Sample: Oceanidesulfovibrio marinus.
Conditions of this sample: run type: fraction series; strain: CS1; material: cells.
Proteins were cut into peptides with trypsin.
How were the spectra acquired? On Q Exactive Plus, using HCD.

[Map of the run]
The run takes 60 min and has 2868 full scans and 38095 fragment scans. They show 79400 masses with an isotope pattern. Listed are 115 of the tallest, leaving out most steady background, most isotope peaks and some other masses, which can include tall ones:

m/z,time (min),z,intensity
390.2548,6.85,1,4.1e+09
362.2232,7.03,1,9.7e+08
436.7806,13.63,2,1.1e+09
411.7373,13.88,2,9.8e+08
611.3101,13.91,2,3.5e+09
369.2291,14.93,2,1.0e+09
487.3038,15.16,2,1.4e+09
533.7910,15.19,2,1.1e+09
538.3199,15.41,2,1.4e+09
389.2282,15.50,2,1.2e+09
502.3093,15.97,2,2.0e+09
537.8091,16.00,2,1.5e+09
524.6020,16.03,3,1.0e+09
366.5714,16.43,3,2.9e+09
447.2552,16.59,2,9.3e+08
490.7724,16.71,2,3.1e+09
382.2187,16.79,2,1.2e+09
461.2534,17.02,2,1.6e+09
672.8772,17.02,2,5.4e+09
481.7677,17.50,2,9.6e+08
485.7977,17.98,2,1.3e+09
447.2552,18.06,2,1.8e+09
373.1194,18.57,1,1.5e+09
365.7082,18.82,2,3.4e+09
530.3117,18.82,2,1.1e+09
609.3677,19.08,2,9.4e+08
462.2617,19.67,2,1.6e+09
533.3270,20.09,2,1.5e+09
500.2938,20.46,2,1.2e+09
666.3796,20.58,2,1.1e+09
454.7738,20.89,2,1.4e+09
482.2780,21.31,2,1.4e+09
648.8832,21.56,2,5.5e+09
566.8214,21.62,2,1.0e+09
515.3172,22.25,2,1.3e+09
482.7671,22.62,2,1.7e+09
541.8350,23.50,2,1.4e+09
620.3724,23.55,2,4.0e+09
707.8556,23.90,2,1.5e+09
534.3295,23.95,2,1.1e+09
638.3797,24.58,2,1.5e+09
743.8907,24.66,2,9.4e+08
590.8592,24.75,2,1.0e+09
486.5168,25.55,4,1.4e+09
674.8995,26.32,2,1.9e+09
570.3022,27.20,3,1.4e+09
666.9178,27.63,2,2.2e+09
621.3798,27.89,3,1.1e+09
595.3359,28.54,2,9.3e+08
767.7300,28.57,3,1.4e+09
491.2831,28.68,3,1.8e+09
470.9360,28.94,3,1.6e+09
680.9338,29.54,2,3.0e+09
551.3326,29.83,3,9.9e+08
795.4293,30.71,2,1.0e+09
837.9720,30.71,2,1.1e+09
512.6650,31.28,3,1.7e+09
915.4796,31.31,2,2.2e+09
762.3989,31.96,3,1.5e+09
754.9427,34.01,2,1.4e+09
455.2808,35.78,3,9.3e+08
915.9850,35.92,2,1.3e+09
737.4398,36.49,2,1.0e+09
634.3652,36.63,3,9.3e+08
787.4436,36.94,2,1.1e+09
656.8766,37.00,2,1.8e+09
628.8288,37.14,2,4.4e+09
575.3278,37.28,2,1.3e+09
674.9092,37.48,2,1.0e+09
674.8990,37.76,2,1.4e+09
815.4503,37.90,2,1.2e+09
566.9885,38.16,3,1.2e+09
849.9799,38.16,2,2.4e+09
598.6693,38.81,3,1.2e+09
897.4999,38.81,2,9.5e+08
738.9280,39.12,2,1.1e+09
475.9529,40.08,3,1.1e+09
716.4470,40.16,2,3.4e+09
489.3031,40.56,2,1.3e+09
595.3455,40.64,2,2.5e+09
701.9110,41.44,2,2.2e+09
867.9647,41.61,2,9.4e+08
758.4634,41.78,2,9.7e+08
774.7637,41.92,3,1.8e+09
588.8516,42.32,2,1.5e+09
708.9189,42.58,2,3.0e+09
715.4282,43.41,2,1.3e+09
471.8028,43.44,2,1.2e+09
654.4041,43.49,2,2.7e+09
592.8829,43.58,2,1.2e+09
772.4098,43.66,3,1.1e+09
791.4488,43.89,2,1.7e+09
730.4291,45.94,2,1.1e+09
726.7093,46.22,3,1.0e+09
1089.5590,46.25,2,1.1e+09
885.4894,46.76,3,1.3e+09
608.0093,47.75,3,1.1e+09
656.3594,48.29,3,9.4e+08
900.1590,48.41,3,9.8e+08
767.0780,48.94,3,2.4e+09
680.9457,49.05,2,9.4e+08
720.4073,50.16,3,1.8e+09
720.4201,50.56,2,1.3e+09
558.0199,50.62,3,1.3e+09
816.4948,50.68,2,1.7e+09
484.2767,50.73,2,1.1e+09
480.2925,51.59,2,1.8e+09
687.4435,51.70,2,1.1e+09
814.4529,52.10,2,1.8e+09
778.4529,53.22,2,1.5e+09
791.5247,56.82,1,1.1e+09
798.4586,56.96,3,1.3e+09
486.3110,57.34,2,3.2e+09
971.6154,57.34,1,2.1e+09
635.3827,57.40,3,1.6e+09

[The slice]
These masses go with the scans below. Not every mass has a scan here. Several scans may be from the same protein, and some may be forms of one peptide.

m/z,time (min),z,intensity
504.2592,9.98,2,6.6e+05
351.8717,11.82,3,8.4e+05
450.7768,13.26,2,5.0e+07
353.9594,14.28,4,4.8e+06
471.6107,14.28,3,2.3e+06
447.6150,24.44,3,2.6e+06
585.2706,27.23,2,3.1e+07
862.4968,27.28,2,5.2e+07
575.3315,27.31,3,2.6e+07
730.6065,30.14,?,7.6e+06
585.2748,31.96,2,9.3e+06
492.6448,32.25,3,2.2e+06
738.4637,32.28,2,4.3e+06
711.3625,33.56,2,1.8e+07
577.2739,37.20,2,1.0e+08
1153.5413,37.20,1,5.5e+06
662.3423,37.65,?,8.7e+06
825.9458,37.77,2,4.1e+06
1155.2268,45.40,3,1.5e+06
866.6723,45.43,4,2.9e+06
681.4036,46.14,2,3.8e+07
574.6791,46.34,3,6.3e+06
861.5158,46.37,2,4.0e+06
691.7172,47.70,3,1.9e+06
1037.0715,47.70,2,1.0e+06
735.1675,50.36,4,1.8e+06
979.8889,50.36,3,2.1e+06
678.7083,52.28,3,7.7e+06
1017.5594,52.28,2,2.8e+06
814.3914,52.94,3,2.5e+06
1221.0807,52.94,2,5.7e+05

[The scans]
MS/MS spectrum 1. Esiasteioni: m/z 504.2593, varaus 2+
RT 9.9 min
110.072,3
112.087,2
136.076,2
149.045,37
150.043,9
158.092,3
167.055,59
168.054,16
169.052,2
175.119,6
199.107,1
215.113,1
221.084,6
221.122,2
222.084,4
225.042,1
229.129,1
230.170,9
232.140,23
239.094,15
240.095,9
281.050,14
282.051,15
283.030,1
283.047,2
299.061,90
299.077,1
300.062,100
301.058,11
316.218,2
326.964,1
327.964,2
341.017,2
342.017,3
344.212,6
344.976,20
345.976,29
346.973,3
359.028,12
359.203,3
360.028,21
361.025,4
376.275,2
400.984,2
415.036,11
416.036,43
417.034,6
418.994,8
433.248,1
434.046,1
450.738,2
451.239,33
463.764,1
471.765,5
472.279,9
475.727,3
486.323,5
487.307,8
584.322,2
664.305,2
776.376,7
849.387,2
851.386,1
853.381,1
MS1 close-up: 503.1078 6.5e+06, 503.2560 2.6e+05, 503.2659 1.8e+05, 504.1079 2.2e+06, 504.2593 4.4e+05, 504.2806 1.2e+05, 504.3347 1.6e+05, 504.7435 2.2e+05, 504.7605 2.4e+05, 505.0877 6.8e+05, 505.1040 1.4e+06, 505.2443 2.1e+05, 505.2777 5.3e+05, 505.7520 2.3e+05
Proposed sequence: [+229.1629]-NPYGDGR, probability 90%
Source protein: UDP-N-acetylglucosamine 2-epimerase (non-hydrolyzing) (DQK91_05400, A0A6P1ZKM9)
Identified fragments: 112.087 (imm(R-17)); 136.076 (imm(Y)); 158.092 (y1-17); 175.119 (y1); 215.113 (y2-17); 230.170 (tag ion); 232.140 (y2); 316.218 (a1); 344.212 (b1); 664.305 (y6); 776.376 (b5)

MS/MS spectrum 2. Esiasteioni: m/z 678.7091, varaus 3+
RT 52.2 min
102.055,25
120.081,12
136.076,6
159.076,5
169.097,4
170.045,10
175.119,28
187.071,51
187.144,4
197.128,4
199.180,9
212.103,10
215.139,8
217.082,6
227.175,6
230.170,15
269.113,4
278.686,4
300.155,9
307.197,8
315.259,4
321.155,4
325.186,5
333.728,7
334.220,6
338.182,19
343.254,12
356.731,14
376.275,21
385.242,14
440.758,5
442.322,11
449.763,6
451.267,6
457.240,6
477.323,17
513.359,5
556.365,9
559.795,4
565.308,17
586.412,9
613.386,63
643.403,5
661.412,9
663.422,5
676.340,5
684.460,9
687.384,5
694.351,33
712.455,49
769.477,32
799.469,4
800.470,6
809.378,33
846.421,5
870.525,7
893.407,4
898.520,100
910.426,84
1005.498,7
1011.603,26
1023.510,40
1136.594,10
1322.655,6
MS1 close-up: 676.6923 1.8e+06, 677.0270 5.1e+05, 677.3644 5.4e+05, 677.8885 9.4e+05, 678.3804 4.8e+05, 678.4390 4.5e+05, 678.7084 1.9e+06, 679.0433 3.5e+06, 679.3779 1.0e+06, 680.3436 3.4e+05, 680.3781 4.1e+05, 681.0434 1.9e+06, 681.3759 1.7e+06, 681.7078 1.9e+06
Proposed sequence: [+229.1629]-IVNGVGELLTDENLYR, probability 99%
Source protein: UDP-N-acetylglucosamine 2-epimerase (non-hydrolyzing) (DQK91_05400, A0A6P1ZKM9)
Identified fragments: 102.055 (imm(E)); 136.076 (imm(Y)); 159.076 (int(GE-28)); 175.119 (y1); 187.071 (int(GE)); 187.144 (int(LT-28)); 197.128 (int(LT-18)); 199.180 (int(LL-28)); 215.139 (int(LT)); 217.082 (int(TD)); 227.175 (int(LL)); 230.170 (tag ion); 300.155 (int(GEL)); 315.259 (a1); 321.155 (y2-17); 338.182 (y2); 343.254 (b1); 442.322 (b2); 451.267 (y3); 556.365 (b3); 559.795 (y9-18(2+)); 565.308 (y4); 613.386 (b4); 676.340 (y5-18); 684.460 (a5); 694.351 (y5); 712.455 (b5); 769.477 (b6); 809.378 (y6); 870.525 (a7); 893.407 (y7-17); 898.520 (b7); 910.426 (y7); 1005.498 (y8-18); 1011.603 (b8); 1023.510 (y8); 1136.594 (y9); 1322.655 (y11)

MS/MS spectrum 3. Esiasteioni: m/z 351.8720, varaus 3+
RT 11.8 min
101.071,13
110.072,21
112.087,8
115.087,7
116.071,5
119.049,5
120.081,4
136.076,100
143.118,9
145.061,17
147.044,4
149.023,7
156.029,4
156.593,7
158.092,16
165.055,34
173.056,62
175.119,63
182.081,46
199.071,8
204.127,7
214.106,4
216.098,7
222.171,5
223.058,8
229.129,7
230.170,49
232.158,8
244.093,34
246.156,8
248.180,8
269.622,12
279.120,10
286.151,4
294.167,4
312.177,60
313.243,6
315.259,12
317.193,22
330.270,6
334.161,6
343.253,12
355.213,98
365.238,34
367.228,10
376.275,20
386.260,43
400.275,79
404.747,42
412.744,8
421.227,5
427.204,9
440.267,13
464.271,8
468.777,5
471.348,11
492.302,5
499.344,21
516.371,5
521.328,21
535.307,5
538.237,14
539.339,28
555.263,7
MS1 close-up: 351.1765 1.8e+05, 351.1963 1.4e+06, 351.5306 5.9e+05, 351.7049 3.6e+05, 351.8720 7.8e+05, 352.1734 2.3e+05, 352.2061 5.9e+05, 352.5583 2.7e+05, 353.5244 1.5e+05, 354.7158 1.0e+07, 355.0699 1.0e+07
Proposed sequence: [+229.1629]-LGVQDHR, probability 99%
Source protein: Glycosyltransferase family 2 protein (E8L03_01835, A0ABX6NAX1)
Identified fragments: 101.071 (imm(Q)); 110.072 (imm(H)); 112.087 (imm(R-17)); 156.593 (y2(2+)); 158.092 (y1-17); 175.119 (y1); 214.106 (y3(2+)); 230.170 (tag ion); 269.622 (y4-17(2+)); 294.167 (y2-18); 312.177 (y2); 315.259 (a1); 343.253 (b1); 400.275 (b2); 427.204 (y3); 471.348 (a3); 499.344 (b3); 538.237 (y4-17); 555.263 (y4)

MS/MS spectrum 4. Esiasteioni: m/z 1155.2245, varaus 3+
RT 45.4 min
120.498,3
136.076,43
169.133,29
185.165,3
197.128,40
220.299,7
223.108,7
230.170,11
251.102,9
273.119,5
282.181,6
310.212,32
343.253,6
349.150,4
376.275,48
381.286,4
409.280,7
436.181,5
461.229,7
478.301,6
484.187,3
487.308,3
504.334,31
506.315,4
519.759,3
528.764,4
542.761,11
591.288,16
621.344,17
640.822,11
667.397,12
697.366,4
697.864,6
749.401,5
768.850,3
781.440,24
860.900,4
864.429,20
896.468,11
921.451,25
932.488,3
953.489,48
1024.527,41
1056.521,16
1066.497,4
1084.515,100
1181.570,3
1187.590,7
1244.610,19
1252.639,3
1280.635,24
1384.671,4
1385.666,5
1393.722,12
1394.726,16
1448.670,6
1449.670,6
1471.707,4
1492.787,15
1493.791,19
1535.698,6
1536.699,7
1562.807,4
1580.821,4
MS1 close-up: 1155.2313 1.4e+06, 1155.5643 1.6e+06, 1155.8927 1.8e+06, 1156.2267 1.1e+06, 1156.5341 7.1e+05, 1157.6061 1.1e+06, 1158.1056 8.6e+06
Proposed sequence: [+229.1629]-IYDQDGYPVLVSYGQSGM[+15.9949]GYAGDNYQK[+229.1629] at M+1, probability 98%
Source protein: DUF6844 domain-containing protein (E8L03_15725, A0ABX6NI89)
Identified fragments: 136.076 (imm(Y)); 169.133 (int(PV-28)); 197.128 (int(PV)); 223.108 (int(SY-28)); 230.170 (tag ion); 251.102 (int(SY)); 273.119 (int(GQS)); 310.212 (int(PVL)); 343.253 (b1); 349.150 (int(YGQ)); 376.275 (y1); 409.280 (int(PVLV)); 436.181 (int(SYGQ)); 487.308 (y2-17); 504.334 (y2); 506.315 (b2); 621.344 (b3); 667.397 (y3); 749.401 (b4); 781.440 (y4); 860.900 (y14(2+)); 864.429 (b5); 896.468 (y5); 921.451 (b6); 953.489 (y6); 1024.527 (y7); 1056.521 (a7); 1066.497 (b7-18); 1084.515 (b7); 1181.570 (b8); 1187.590 (y8); 1244.610 (y9); 1252.639 (a9); 1280.635 (b9); 1384.671 (y11-64); 1385.666 (y11-64 M+1); 1393.722 (b10); 1394.726 (b10 M+1); 1448.670 (y11); 1449.670 (y11 M+1); 1471.707 (y12-64); 1492.787 (b11); 1493.791 (b11 M+1); 1535.698 (y12); 1536.699 (y12 M+1)

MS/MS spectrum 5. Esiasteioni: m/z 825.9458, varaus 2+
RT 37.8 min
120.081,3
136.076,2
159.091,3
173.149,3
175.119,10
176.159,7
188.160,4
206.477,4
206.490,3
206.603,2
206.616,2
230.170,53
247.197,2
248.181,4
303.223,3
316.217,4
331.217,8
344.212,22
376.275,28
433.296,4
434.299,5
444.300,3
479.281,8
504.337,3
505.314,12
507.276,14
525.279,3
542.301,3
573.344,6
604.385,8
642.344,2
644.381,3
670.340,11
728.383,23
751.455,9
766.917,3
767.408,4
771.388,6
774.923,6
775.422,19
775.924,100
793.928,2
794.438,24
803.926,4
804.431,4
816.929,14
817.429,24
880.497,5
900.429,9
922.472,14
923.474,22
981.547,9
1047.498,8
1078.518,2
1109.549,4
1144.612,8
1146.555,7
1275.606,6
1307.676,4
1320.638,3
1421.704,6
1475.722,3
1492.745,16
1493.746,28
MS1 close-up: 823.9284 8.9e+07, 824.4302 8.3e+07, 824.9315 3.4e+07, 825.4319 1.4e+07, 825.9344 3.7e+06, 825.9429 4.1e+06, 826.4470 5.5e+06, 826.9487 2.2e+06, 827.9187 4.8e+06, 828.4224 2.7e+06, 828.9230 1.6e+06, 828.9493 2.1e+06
Proposed sequence: [+229.1629]-NYYTEFVEK[+229.1629], probability 99%
Source protein: Hydroxylamine reductase (priS, A0ABX6NGL5)
Identified fragments: 120.081 (imm(F)); 136.076 (imm(Y)); 230.170 (tag ion); 316.217 (a1); 344.212 (b1); 376.275 (y1); 479.281 (a2); 505.314 (y2); 507.276 (b2); 604.385 (y3); 642.344 (a3); 670.340 (b3); 751.455 (y4); 771.388 (b4); 816.929 (prec-18(2+)); 817.429 (prec-17(2+)); 880.497 (y5); 900.429 (b5); 981.547 (y6); 1047.498 (b6); 1144.612 (y7); 1146.555 (b7); 1275.606 (b8); 1307.676 (y8)

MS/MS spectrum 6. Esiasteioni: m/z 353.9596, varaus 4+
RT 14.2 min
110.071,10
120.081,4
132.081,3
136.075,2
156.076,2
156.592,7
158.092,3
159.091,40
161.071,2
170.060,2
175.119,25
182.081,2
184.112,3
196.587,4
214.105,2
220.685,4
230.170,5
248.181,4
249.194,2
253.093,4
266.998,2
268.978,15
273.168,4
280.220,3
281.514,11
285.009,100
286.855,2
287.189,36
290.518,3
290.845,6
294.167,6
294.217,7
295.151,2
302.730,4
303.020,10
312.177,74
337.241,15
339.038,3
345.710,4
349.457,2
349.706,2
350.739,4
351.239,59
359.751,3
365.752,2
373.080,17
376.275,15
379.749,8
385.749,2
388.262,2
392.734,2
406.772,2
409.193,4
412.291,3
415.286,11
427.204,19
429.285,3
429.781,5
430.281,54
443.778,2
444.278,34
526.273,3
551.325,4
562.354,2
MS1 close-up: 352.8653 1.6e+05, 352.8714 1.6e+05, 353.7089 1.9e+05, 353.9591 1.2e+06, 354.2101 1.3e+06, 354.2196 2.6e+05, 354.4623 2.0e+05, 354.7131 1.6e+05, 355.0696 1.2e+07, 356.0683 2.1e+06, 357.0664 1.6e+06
Proposed sequence: [+229.1629]-K[+229.1629]NWVDHR, probability 99%
Source protein: DUF6844 domain-containing protein (E8L03_15725, A0ABX6NI89)
Identified fragments: 110.071 (imm(H)); 156.592 (y2(2+)); 158.092 (y1-17); 159.091 (imm(W)); 175.119 (y1); 214.105 (y3(2+)); 230.170 (tag ion); 253.093 (int(DH)); 294.167 (y2-18); 294.217 (b1(2+)); 295.151 (y2-17); 312.177 (y2); 349.457 (prec-18(4+)); 349.706 (prec-17(4+)); 351.239 (b2(2+)); 409.193 (y3-18); 427.204 (y3); 444.278 (b3(2+)); 526.273 (y4); 551.325 (b5(2+))

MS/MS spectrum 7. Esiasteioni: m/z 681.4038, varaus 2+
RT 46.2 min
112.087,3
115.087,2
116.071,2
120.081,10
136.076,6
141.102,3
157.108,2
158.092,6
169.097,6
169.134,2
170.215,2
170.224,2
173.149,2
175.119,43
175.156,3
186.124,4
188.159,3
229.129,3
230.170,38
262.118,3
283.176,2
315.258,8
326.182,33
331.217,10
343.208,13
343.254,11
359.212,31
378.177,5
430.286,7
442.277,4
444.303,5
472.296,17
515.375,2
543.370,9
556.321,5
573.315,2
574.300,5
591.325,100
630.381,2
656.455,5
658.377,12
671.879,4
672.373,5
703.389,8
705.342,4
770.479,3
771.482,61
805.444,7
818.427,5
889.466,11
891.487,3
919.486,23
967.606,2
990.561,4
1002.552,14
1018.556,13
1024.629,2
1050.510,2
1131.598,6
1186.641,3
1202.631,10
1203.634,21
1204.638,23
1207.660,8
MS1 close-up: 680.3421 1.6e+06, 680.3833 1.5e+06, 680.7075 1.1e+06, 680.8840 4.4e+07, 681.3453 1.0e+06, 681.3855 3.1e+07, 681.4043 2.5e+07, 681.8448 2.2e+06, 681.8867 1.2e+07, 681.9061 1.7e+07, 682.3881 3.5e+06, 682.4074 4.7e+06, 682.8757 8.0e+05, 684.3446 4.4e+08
Proposed sequence: [+229.1629]-ISLIDPVGYR, probability 98%
Source protein: UDP-N-acetylglucosamine 2-epimerase (non-hydrolyzing) (DQK91_05400, A0A6P1ZKM9)
Identified fragments: 112.087 (imm(R-17)); 136.076 (imm(Y)); 157.108 (y1-18); 158.092 (y1-17); 175.119 (y1); 230.170 (tag ion); 315.258 (a1); 343.254 (b1); 378.177 (y3-17); 430.286 (b2); 515.375 (a3); 543.370 (b3); 574.300 (y5-17); 591.325 (y5); 656.455 (b4); 771.482 (b5); 967.606 (b7); 1024.629 (b8)
Looks chimeric with: [+229.1629]-ELWFNVPAR, charge 2, m/z 680.88; its peaks: 343.208 (y3); 442.277 (y4); 472.296 (b2); 556.321 (y5); 658.377 (b3); 703.389 (y6); 805.444 (b4); 889.466 (y7); 919.486 (b5); 1002.552 (y8); 1018.556 (b6); 1186.641 (b8)

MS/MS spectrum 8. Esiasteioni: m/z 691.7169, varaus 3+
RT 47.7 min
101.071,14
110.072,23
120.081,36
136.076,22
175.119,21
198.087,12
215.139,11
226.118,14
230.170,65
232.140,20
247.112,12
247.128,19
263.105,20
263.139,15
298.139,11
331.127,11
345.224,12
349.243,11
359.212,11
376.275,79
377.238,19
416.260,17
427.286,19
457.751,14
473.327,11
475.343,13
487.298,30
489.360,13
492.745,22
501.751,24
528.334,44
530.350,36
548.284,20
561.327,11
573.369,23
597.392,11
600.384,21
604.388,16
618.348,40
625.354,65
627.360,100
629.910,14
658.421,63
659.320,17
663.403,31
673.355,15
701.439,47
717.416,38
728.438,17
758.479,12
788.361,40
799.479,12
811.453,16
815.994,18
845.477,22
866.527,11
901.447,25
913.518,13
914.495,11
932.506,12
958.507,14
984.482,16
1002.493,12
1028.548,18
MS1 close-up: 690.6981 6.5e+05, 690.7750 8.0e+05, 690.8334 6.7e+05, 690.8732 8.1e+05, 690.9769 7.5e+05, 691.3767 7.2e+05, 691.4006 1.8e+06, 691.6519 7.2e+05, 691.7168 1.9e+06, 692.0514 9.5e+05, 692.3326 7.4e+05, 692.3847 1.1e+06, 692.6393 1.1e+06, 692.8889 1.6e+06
Proposed sequence: [+229.1629]-LSMGVQSLDNAQLAALGR, probability 99%
Source protein: Heme chaperone HemW (DQK91_10135, A0A6P1ZJX0)
Identified fragments: 101.071 (imm(Q)); 175.119 (y1); 230.170 (tag ion); 232.140 (y2); 345.224 (y3); 416.260 (y4); 487.298 (y5); 561.327 (b3); 600.384 (y6); 618.348 (b4); 717.416 (b5); 728.438 (y7); 799.479 (y8); 845.477 (b6); 913.518 (y9); 914.495 (b7-18); 932.506 (b7); 1028.548 (y10)

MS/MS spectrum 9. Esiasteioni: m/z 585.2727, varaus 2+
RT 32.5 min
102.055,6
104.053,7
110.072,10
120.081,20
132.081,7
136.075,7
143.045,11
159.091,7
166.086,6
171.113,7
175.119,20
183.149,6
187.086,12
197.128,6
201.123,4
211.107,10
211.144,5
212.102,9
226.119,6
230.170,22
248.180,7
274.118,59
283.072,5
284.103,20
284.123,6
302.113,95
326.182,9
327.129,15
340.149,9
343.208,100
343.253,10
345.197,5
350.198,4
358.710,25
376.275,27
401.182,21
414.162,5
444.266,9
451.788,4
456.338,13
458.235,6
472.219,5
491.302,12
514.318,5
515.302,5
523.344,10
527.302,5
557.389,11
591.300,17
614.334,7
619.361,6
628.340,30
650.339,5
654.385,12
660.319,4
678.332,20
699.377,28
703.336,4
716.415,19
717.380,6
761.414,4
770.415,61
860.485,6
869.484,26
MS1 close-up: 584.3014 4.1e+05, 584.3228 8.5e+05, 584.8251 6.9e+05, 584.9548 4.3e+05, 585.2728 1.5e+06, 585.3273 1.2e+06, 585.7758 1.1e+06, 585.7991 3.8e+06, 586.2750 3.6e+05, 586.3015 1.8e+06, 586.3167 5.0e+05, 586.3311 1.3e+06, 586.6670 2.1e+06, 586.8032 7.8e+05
Proposed sequence: [+229.1629]-DVM[+15.9949]SPNDF, probability 90%
Source protein: DUF6844 domain-containing protein (E8L03_15725, A0ABX6NI89)
Identified fragments: 104.053 (imm(M)); 120.081 (imm(F)); 166.086 (y1); 230.170 (tag ion); 345.197 (b1); 444.266 (b2); 527.302 (b3-64); 591.300 (b3); 614.334 (b4-64); 650.339 (a4); 660.319 (b4-18); 678.332 (b4)

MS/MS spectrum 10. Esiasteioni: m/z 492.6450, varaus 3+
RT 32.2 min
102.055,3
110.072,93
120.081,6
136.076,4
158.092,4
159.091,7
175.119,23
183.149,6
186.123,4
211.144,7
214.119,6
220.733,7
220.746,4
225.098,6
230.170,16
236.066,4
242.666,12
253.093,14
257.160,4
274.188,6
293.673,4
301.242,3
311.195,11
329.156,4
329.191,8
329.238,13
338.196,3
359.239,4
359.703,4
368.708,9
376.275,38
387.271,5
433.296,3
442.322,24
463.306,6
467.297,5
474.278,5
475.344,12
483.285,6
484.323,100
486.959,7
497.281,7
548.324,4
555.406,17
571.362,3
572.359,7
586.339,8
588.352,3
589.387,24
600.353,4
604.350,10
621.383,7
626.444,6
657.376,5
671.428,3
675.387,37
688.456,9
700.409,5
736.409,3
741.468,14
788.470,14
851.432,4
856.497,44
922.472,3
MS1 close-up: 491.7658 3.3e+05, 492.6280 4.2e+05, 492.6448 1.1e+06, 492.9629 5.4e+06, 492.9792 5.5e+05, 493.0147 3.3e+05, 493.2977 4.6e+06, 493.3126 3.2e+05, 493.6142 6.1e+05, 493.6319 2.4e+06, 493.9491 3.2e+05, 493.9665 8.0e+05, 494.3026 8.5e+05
Proposed sequence: [+229.1629]-TTATAIVNVK[+229.1629], probability 99%
Source protein: DUF6844 domain-containing protein (E8L03_15725, A0ABX6NI89)
Identified fragments: 230.170 (tag ion); 376.275 (y1); 475.344 (y2); 572.359 (y3-17); 586.339 (b4-18); 589.387 (y3); 604.350 (b4); 657.376 (b5-18); 671.428 (y4-17); 675.387 (b5); 688.456 (y4); 788.470 (b6)

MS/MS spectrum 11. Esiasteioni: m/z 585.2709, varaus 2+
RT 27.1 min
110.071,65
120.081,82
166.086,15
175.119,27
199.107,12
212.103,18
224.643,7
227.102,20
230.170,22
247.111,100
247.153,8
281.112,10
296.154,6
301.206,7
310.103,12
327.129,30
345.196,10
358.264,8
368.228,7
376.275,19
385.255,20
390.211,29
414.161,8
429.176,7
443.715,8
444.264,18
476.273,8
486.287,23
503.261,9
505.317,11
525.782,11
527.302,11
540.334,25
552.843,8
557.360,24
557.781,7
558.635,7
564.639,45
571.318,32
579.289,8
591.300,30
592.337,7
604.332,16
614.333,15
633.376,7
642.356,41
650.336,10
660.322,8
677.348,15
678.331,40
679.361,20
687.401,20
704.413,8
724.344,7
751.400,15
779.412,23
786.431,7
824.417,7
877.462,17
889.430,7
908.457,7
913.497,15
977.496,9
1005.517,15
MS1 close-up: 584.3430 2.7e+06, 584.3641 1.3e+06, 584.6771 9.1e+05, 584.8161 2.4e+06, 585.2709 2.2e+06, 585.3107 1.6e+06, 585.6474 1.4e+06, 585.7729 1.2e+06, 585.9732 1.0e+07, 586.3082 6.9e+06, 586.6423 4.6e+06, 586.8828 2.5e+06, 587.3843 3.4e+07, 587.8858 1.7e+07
The same precursor as scan 9, but 5 min earlier. Recurring here: scan 9's b1, b2, b3, b4 and y1.
Proposed sequence: [+229.1629]-DVM[+15.9949]SPNDF, probability 99%
Source protein: DUF6844 domain-containing protein (E8L03_15725, A0ABX6NI89)
Identified fragments: 120.081 (imm(F)); 166.086 (y1); 230.170 (tag ion); 281.112 (y2); 345.196 (b1); 444.264 (b2); 527.302 (b3-64); 591.300 (b3); 614.333 (b4-64); 650.336 (a4); 660.322 (b4-18); 678.331 (b4); 889.430 (b6)

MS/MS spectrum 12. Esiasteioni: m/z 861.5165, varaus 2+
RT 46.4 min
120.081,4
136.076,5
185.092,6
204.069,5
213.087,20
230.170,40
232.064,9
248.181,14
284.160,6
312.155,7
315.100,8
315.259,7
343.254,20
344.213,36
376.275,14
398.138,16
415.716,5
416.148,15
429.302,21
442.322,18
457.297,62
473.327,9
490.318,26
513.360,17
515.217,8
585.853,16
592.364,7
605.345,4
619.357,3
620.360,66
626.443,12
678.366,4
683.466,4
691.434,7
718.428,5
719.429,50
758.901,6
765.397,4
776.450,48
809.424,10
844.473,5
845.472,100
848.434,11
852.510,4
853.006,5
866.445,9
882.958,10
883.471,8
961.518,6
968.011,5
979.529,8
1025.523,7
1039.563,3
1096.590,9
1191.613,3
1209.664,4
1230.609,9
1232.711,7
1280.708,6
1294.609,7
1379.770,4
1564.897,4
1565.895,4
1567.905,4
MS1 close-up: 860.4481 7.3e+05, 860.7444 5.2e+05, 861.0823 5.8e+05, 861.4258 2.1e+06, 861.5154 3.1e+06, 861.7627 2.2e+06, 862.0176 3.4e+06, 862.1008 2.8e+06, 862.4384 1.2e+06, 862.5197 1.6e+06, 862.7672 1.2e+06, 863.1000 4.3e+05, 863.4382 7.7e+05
Proposed sequence: [+229.1629]-LVALGGTYLDNK[+229.1629], probability 99%
Source protein: DUF6844 domain-containing protein (E8L03_15725, A0ABX6NI89)
Identified fragments: 136.076 (imm(Y)); 230.170 (tag ion); 315.259 (a1); 343.254 (b1); 376.275 (y1); 442.322 (b2); 490.318 (y2); 513.360 (b3); 605.345 (y3); 626.443 (b4); 683.466 (b5); 718.428 (y4); 852.510 (prec-18(2+)); 853.006 (prec-17(2+)); 1039.563 (y7); 1096.590 (y8); 1209.664 (y9); 1232.711 (b10); 1280.708 (y10); 1379.770 (y11)

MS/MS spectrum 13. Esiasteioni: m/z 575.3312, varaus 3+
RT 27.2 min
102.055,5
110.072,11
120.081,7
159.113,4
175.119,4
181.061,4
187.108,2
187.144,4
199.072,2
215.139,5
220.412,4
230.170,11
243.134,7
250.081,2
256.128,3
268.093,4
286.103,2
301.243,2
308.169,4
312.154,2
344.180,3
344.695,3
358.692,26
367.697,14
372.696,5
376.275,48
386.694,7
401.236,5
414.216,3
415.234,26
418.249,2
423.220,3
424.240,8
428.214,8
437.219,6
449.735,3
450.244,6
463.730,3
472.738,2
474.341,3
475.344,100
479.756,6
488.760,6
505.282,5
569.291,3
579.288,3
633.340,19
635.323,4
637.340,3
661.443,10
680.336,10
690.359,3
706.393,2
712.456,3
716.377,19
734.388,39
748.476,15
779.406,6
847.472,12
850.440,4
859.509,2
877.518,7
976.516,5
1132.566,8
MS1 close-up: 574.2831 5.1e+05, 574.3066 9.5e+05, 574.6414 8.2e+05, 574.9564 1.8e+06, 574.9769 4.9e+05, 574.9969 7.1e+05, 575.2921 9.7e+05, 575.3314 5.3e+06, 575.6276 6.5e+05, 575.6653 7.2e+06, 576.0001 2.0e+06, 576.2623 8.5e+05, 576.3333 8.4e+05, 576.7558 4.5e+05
Proposed sequence: [+229.1629]-TSSQTLESSVVK[+229.1629], probability 99%
Source protein: DUF6844 domain-containing protein (E8L03_15725, A0ABX6NI89)
Identified fragments: 102.055 (imm(E)); 159.113 (int(SV-28)); 187.108 (int(SV)); 187.144 (int(TL-28)); 215.139 (int(TL)); 230.170 (tag ion); 243.134 (int(LE)); 344.180 (int(TLE)); 376.275 (y1); 418.249 (b2); 475.344 (y2); 505.282 (b3); 633.340 (b4); 661.443 (y4); 706.393 (a5); 716.377 (b5-18); 734.388 (b5); 748.476 (y5); 847.472 (b6); 859.509 (y6-18); 877.518 (y6); 976.516 (b7); 1132.566 (b9-18)

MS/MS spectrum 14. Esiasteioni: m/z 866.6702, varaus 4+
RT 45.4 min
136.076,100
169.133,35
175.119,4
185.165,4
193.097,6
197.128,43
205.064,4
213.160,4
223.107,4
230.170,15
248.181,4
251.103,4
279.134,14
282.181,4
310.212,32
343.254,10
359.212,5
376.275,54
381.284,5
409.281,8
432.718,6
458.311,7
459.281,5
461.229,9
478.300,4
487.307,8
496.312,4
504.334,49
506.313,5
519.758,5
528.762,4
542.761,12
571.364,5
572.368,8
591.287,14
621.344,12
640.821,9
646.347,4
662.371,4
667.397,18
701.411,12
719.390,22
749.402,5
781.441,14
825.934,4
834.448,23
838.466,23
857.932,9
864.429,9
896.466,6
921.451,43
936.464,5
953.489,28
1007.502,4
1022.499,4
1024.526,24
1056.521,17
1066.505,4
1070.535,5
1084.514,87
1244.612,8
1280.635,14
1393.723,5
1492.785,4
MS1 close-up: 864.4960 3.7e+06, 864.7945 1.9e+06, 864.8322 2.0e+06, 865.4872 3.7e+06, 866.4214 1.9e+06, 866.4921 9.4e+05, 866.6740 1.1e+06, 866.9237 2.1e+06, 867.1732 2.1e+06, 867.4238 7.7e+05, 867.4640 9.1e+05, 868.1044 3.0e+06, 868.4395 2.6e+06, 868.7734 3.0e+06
Proposed sequence: [+229.1629]-IYDQDGYPVLVSYGQSGM[+15.9949]GYAGDNYQK[+229.1629] at M+1, probability 98%
Source protein: DUF6844 domain-containing protein (E8L03_15725, A0ABX6NI89)
Identified fragments: 136.076 (imm(Y)); 169.133 (int(PV-28)); 185.165 (int(VL-28)); 197.128 (int(PV)); 205.064 (int(GM[+15.9949])); 213.160 (int(VL)); 223.107 (int(SY-28)); 230.170 (tag ion); 251.103 (int(SY)); 310.212 (int(PVL)); 343.254 (b1); 376.275 (y1); 409.281 (int(PVLV)); 487.307 (y2-17); 496.312 (int(PVLVS)); 504.334 (y2); 506.313 (b2); 621.344 (b3); 667.397 (y3); 749.402 (b4); 781.441 (y4); 864.429 (b5); 896.466 (y5); 921.451 (b6); 936.464 (y6-17); 953.489 (y6); 1007.502 (y7-17); 1024.526 (y7); 1056.521 (a7); 1066.505 (b7-18); 1084.514 (b7); 1244.612 (y9); 1280.635 (b9); 1393.723 (b10); 1492.785 (b11)

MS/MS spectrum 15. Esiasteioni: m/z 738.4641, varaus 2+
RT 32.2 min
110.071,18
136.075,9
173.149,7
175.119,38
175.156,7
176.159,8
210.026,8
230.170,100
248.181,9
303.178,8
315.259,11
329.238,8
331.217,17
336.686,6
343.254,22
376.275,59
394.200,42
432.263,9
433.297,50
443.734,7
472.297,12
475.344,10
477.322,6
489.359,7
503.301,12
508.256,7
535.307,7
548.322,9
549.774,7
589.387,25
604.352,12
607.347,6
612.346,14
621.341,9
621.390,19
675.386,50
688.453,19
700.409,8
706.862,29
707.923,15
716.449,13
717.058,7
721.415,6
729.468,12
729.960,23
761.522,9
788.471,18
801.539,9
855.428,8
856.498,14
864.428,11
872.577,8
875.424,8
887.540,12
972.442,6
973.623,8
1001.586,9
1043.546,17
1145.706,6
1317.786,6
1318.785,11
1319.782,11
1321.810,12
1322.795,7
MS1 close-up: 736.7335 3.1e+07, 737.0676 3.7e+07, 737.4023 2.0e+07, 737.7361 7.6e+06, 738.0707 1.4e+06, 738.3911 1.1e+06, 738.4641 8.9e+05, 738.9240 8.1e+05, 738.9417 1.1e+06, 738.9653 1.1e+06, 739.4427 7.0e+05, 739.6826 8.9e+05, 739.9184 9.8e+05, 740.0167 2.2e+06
Same neutral mass as scan 10, at another charge and at about the same time. Shared peaks include that scan's b4, b5, b6, y1, y2, y3 and y4.
Proposed sequence: [+229.1629]-TTATAIVNVK[+229.1629], probability 99%
Source protein: DUF6844 domain-containing protein (E8L03_15725, A0ABX6NI89)
Identified fragments: 230.170 (tag ion); 331.217 (b1); 376.275 (y1); 432.263 (b2); 475.344 (y2); 503.301 (b3); 589.387 (y3); 604.352 (b4); 675.386 (b5); 688.453 (y4); 788.471 (b6); 801.539 (y5); 872.577 (y6); 887.540 (b7); 973.623 (y7); 1001.586 (b8); 1145.706 (y9)

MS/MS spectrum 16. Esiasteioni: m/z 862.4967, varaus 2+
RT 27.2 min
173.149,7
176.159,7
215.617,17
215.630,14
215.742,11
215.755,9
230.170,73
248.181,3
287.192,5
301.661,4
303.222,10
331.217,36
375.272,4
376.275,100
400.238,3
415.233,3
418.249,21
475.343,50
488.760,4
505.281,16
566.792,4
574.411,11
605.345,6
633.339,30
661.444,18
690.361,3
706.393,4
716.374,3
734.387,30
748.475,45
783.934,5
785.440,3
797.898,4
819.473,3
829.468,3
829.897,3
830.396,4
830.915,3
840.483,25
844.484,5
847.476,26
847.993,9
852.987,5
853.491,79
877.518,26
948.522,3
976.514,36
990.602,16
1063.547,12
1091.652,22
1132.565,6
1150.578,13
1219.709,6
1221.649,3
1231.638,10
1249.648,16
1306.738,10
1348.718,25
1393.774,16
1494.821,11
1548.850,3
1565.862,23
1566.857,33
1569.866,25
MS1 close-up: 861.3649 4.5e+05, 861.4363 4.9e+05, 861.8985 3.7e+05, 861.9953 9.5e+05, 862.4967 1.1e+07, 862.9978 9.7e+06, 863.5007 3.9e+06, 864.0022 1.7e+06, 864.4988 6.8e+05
The same neutral mass as scan 13, at another charge and at about the same time. Recurring here: that scan's b5, b6, b7, y1, y2, y4, y5 and y6.
Proposed sequence: [+229.1629]-TSSQTLESSVVK[+229.1629], probability 99%
Source protein: DUF6844 domain-containing protein (E8L03_15725, A0ABX6NI89)
Identified fragments: 230.170 (tag ion); 303.222 (a1); 331.217 (b1); 376.275 (y1); 400.238 (b2-18); 418.249 (b2); 475.343 (y2); 505.281 (b3); 574.411 (y3); 605.345 (a4); 633.339 (b4); 661.444 (y4); 706.393 (a5); 716.374 (b5-18); 734.387 (b5); 748.475 (y5); 819.473 (a6); 829.468 (b6-18); 847.476 (b6); 853.491 (prec-18(2+)); 877.518 (y6); 948.522 (a7); 976.514 (b7); 990.602 (y7); 1063.547 (b8); 1091.652 (y8); 1132.565 (b9-18); 1150.578 (b9); 1219.709 (y9); 1221.649 (a10); 1231.638 (b10-18); 1249.648 (b10); 1306.738 (y10); 1348.718 (b11); 1393.774 (y11)

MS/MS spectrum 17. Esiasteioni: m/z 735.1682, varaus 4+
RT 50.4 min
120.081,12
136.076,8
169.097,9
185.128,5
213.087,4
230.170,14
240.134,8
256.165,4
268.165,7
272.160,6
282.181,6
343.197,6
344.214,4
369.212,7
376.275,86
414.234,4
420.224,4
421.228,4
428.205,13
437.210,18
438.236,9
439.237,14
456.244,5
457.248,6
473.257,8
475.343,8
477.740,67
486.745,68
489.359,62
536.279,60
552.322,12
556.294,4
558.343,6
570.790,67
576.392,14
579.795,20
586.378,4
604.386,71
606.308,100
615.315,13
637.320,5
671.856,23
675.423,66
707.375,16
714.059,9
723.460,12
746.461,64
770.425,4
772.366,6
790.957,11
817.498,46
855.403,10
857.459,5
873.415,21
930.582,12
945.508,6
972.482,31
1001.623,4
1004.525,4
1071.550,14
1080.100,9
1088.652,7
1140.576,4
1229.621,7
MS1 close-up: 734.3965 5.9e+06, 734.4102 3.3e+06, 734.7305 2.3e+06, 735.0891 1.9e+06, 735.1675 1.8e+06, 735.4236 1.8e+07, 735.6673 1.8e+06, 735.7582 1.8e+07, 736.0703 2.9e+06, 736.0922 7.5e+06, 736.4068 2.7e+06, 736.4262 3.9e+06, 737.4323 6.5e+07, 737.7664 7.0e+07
Proposed sequence: [+229.1629]-FLVENYDIK[+229.1629]PITTPDEDLK[+229.1629], probability 60%
Source protein: Hydroxylamine reductase (priS, A0ABX6NGL5), if the peptide is right
Identified fragments: 120.081 (imm(F)); 136.076 (imm(Y)); 230.170 (tag ion); 376.275 (y1); 456.244 (int(LVEN)); 473.257 (y6(2+)); 489.359 (y2); 586.378 (y3-18); 604.386 (y3); 790.957 (b9(2+)); 945.508 (y6)

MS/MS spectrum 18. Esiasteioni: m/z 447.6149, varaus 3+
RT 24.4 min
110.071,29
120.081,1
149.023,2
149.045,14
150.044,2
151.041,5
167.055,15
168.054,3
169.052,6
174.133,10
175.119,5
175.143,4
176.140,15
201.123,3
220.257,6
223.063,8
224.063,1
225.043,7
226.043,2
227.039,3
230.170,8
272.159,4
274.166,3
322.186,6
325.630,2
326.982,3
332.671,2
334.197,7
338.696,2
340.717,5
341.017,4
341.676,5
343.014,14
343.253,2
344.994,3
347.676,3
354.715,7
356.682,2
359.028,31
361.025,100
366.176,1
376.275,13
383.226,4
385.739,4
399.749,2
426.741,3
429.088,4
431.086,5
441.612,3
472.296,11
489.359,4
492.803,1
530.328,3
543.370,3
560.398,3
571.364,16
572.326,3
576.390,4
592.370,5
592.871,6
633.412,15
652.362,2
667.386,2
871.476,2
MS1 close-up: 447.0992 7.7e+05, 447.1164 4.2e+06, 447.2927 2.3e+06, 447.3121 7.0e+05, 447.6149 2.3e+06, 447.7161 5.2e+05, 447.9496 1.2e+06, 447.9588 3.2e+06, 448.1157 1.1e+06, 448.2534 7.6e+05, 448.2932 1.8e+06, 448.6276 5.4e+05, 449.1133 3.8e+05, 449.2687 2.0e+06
Proposed sequence: [+229.1629]-IEVHGSIK[+229.1629], probability 99%
Source protein: DUF6844 domain-containing protein (E8L03_15725, A0ABX6NI89)
Identified fragments: 110.071 (imm(H)); 230.170 (tag ion); 343.253 (b1); 354.715 (b4(2+)); 366.176 (int(EVH)); 376.275 (y1); 383.226 (b5(2+)); 385.739 (y5(2+)); 426.741 (b6(2+)); 441.612 (prec-18(3+)); 472.296 (b2); 489.359 (y2); 543.370 (a3); 571.364 (b3); 576.390 (y3); 633.412 (y4)

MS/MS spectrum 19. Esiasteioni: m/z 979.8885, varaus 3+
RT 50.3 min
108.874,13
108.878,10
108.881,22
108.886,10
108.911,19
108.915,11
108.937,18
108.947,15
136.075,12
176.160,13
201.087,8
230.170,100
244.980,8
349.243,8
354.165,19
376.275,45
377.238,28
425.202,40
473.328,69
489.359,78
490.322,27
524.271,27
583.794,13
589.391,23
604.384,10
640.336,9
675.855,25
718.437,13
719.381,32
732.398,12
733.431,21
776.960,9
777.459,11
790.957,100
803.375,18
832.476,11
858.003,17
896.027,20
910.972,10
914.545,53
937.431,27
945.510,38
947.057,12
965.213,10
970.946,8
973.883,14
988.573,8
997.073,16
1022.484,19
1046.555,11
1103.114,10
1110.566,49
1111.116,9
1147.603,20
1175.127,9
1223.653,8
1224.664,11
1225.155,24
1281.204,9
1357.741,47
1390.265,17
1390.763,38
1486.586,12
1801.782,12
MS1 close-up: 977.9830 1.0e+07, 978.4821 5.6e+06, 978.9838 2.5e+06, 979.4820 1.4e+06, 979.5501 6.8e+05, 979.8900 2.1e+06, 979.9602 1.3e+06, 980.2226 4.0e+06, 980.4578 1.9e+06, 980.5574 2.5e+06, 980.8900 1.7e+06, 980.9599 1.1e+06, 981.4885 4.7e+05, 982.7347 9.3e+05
Proposed sequence: [+229.1629]-FLVENYDIK[+229.1629]PITTPDEDLK[+229.1629], probability 99%
Source protein: Hydroxylamine reductase (priS, A0ABX6NGL5)
Identified fragments: 136.075 (imm(Y)); 230.170 (tag ion); 349.243 (a1); 376.275 (y1); 377.238 (b1); 489.359 (y2); 490.322 (b2); 589.391 (b3); 604.384 (y3); 718.437 (b4); 733.431 (y4); 790.957 (b9(2+)); 832.476 (b5); 858.003 (y11(2+)); 896.027 (b11(2+)); 914.545 (y12(2+)); 945.510 (y6); 973.883 (prec-18(3+)); 997.073 (b13(2+)); 1046.555 (y7); 1103.114 (b15(2+)); 1110.566 (b7); 1147.603 (y8); 1175.127 (y16(2+)); 1223.653 (b8); 1224.664 (y17(2+)); 1225.155 (b17(2+)); 1281.204 (y18(2+)); 1357.741 (y10)

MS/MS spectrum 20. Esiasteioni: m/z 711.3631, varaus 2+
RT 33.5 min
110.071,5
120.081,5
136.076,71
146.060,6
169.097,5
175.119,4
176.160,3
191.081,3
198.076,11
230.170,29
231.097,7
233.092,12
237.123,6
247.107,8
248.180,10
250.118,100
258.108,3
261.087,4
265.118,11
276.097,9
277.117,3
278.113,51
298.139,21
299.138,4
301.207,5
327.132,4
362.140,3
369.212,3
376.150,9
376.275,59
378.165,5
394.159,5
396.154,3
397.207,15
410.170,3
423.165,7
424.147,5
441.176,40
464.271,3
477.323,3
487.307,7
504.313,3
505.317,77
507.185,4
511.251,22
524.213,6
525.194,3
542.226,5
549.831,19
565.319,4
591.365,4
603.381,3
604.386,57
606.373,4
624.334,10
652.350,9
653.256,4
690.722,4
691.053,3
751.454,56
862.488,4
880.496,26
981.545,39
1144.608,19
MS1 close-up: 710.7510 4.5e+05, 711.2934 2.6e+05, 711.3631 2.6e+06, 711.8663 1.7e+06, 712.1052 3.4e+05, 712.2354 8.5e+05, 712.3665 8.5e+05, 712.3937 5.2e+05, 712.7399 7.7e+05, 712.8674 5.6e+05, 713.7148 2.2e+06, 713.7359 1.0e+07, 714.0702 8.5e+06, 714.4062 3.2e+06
Against scan 5, this peptide measures about 229.17 Da lighter. Shared peaks include that scan's y1, y2, y3, y4, y5, y6 and y7. Shifted by that mass: scan 5's b2 to 278.113, b3 to 441.176, b4 to 542.226.
Proposed sequence: NYYTEFVEK[+229.1629], probability 99%
Source protein: Hydroxylamine reductase (priS, A0ABX6NGL5)
Identified fragments: 120.081 (imm(F)); 136.076 (imm(Y)); 230.170 (tag ion); 231.097 (int(TE)); 237.123 (int(YT-28)); 247.107 (int(YT-18)); 250.118 (a2); 261.087 (b2-17); 265.118 (int(YT)); 277.117 (int(EF)); 278.113 (b2); 299.138 (int(YY-28)); 327.132 (int(YY)); 376.150 (int(YTE-18)); 376.275 (y1); 378.165 (int(TEF)); 394.159 (int(YTE)); 423.165 (b3-18); 424.147 (b3-17); 441.176 (b3); 487.307 (y2-18); 505.317 (y2); 524.213 (b4-18); 525.194 (b4-17); 542.226 (b4); 604.386 (y3); 653.256 (b5-18); 751.454 (y4); 862.488 (y5-18); 880.496 (y5); 981.545 (y6); 1144.608 (y7)

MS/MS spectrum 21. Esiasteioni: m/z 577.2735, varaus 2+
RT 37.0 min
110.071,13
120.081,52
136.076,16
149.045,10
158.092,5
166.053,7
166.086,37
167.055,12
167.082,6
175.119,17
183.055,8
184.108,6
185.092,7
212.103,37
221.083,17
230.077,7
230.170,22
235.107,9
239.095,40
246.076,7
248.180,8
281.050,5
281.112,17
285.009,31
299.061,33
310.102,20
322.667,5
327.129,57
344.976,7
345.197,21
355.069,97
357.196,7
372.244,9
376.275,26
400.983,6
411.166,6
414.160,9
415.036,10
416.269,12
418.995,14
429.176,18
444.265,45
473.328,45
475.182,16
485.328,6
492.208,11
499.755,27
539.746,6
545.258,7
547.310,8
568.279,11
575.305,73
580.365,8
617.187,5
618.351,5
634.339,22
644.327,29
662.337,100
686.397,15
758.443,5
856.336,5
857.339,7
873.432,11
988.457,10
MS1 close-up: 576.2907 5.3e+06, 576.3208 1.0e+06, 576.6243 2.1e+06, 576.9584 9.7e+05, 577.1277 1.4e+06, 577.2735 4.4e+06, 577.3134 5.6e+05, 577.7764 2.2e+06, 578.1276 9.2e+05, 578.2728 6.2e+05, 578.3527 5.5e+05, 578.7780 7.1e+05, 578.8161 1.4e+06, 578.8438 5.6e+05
Against scan 11, this peptide measures about 15.99 Da lighter. Recurring here: that scan's b1, b2, y1 and y2. Shifted by that mass: scan 11's b3 to 575.305, b4 to 662.337, b6 to 873.432.
Proposed sequence: [+229.1629]-DVMSPNDF, probability 99%
Source protein: DUF6844 domain-containing protein (E8L03_15725, A0ABX6NI89)
Identified fragments: 120.081 (imm(F)); 166.086 (y1); 230.170 (tag ion); 281.112 (y2); 327.129 (int(PND)); 345.197 (b1); 414.160 (int(SPND)); 416.269 (a2); 444.265 (b2); 475.182 (y4-17); 492.208 (y4); 547.310 (a3); 575.305 (b3); 634.339 (a4); 644.327 (b4-18); 662.337 (b4); 873.432 (b6); 988.457 (b7)

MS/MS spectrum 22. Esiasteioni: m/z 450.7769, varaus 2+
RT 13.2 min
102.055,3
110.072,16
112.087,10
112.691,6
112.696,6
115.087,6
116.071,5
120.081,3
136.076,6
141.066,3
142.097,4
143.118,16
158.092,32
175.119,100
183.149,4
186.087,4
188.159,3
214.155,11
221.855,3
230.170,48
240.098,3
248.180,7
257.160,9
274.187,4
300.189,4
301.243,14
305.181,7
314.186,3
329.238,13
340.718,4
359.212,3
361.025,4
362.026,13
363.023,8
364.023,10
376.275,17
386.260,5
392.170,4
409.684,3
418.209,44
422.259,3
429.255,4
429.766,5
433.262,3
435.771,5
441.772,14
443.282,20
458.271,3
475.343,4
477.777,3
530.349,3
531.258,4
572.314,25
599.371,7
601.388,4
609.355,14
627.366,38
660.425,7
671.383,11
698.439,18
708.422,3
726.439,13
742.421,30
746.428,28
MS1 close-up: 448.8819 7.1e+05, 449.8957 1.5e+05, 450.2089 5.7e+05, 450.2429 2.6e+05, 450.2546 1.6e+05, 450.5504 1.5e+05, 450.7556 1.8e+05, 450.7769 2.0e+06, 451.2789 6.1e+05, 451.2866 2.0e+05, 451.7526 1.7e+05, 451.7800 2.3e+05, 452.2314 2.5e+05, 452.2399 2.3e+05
Proposed sequence: [+229.1629]-VGGPSVR, probability 98%
Source protein: DUF6844 domain-containing protein (E8L03_15725, A0ABX6NI89)
Identified fragments: 112.087 (imm(R-17)); 158.092 (y1-17); 175.119 (y1); 230.170 (tag ion); 257.160 (y2-17); 274.187 (y2); 301.243 (a1); 329.238 (b1); 386.260 (b2); 441.772 (prec-18(2+)); 443.282 (b3); 458.271 (y4); 572.314 (y6); 599.371 (a5); 609.355 (b5-18); 627.366 (b5); 698.439 (a6); 708.422 (b6-18); 726.439 (b6)

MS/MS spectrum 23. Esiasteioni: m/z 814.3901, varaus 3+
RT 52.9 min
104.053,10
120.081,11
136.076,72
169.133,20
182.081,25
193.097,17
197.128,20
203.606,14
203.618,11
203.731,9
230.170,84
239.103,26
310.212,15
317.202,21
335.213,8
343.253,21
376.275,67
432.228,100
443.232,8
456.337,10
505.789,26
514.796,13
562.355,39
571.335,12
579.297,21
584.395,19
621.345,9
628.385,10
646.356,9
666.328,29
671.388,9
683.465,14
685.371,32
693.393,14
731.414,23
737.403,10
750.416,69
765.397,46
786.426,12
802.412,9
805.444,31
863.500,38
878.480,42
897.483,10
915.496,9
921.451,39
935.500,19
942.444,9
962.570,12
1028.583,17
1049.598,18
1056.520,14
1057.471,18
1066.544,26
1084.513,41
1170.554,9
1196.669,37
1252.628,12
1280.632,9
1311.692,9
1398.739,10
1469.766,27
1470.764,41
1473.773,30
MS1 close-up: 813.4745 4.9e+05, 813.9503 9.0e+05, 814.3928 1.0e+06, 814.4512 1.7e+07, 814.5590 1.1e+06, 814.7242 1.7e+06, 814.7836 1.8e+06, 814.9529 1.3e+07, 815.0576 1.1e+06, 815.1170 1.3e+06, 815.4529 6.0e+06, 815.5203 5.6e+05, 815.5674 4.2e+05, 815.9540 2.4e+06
Proposed sequence: [+229.1629]-IYDQDGYPVLVSYGQSGMGY, probability 90%
Source protein: DUF6844 domain-containing protein (E8L03_15725, A0ABX6NI89)
Identified fragments: 104.053 (imm(M)); 136.076 (imm(Y)); 182.081 (y1); 230.170 (tag ion); 239.103 (y2); 343.253 (b1); 621.345 (b3); 921.451 (b6); 1056.520 (a7); 1084.513 (b7); 1280.632 (b9)

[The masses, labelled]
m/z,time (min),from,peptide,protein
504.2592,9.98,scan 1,[+229.1629]-NPYGDGR,UDP-N-acetylglucosamine 2-epimerase (non-hydrolyzing) (A0A6P1ZKM9)
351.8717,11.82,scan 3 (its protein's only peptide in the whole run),[+229.1629]-LGVQDHR,Glycosyltransferase family 2 protein (A0ABX6NAX1) (rests on one peptide)
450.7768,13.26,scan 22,[+229.1629]-VGGPSVR,DUF6844 domain-containing protein (A0ABX6NI89)
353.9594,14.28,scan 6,[+229.1629]-K[+229.1629]NWVDHR,DUF6844 domain-containing protein (A0ABX6NI89)
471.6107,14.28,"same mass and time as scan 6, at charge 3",[+229.1629]-K[+229.1629]NWVDHR,DUF6844 domain-containing protein (A0ABX6NI89)
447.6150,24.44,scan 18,[+229.1629]-IEVHGSIK[+229.1629],DUF6844 domain-containing protein (A0ABX6NI89)
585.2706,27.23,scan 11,[+229.1629]-DVM[+15.9949]SPNDF,DUF6844 domain-containing protein (A0ABX6NI89)
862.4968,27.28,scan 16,[+229.1629]-TSSQTLESSVVK[+229.1629],DUF6844 domain-containing protein (A0ABX6NI89)
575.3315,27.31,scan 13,[+229.1629]-TSSQTLESSVVK[+229.1629],DUF6844 domain-containing protein (A0ABX6NI89)
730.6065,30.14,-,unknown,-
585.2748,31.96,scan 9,[+229.1629]-DVM[+15.9949]SPNDF,DUF6844 domain-containing protein (A0ABX6NI89)
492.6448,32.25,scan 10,[+229.1629]-TTATAIVNVK[+229.1629],DUF6844 domain-containing protein (A0ABX6NI89)
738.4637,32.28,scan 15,[+229.1629]-TTATAIVNVK[+229.1629],DUF6844 domain-containing protein (A0ABX6NI89)
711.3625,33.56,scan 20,NYYTEFVEK[+229.1629],priS
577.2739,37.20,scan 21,[+229.1629]-DVMSPNDF,DUF6844 domain-containing protein (A0ABX6NI89)
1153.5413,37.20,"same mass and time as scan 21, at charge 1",[+229.1629]-DVMSPNDF,DUF6844 domain-containing protein (A0ABX6NI89)
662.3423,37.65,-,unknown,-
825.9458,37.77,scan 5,[+229.1629]-NYYTEFVEK[+229.1629],priS
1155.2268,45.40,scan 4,[+229.1629]-IYDQDGYPVLVSYGQSGM[+15.9949]GYAGDNYQK[+229.1629] at M+1,DUF6844 domain-containing protein (A0ABX6NI89)
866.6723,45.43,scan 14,[+229.1629]-IYDQDGYPVLVSYGQSGM[+15.9949]GYAGDNYQK[+229.1629] at M+1,DUF6844 domain-containing protein (A0ABX6NI89)
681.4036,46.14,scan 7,[+229.1629]-ISLIDPVGYR,UDP-N-acetylglucosamine 2-epimerase (non-hydrolyzing) (A0A6P1ZKM9)
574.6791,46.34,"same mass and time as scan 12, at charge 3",[+229.1629]-LVALGGTYLDNK[+229.1629],DUF6844 domain-containing protein (A0ABX6NI89)
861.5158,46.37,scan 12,[+229.1629]-LVALGGTYLDNK[+229.1629],DUF6844 domain-containing protein (A0ABX6NI89)
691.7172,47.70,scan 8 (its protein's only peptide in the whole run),[+229.1629]-LSMGVQSLDNAQLAALGR,Heme chaperone HemW (A0A6P1ZJX0) (rests on one peptide)
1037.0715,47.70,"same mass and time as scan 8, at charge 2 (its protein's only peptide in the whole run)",[+229.1629]-LSMGVQSLDNAQLAALGR,Heme chaperone HemW (A0A6P1ZJX0) (rests on one peptide)
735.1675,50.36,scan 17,[+229.1629]-FLVENYDIK[+229.1629]PITTPDEDLK[+229.1629] (uncertain),"priS, if the peptide is right"
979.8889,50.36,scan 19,[+229.1629]-FLVENYDIK[+229.1629]PITTPDEDLK[+229.1629],priS
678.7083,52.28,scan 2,[+229.1629]-IVNGVGELLTDENLYR,UDP-N-acetylglucosamine 2-epimerase (non-hydrolyzing) (A0A6P1ZKM9)
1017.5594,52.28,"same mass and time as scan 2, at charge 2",[+229.1629]-IVNGVGELLTDENLYR,UDP-N-acetylglucosamine 2-epimerase (non-hydrolyzing) (A0A6P1ZKM9)
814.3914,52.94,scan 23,[+229.1629]-IYDQDGYPVLVSYGQSGMGY,DUF6844 domain-containing protein (A0ABX6NI89)
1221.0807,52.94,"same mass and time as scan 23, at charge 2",[+229.1629]-IYDQDGYPVLVSYGQSGMGY,DUF6844 domain-containing protein (A0ABX6NI89)

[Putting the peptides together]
- Scans 1, 2 and 7: 3 peptides of UDP-N-acetylglucosamine 2-epimerase (non-hydrolyzing) (DQK91_05400, A0A6P1ZKM9). These scans cover residues 264-273, 331-346 and 353-359 of its 373 residues.
- Scans 4, 6, 9, 10, 11, 12, 13, 14, 15, 16, 18, 21, 22 and 23: 9 peptides of DUF6844 domain-containing protein (E8L03_15725, A0ABX6NI89). These scans cover residues 199-208, 212-218, 276-287, 377-383, 402-428, 458-469, 499-506 and 574-581 of its 581 residues.
- Scans 5, 19 and 20: 2 peptides of Hydroxylamine reductase (priS, A0ABX6NGL5). These scans cover residues 412-420 and 526-544 of its 551 residues. Scan 17 may belong here too.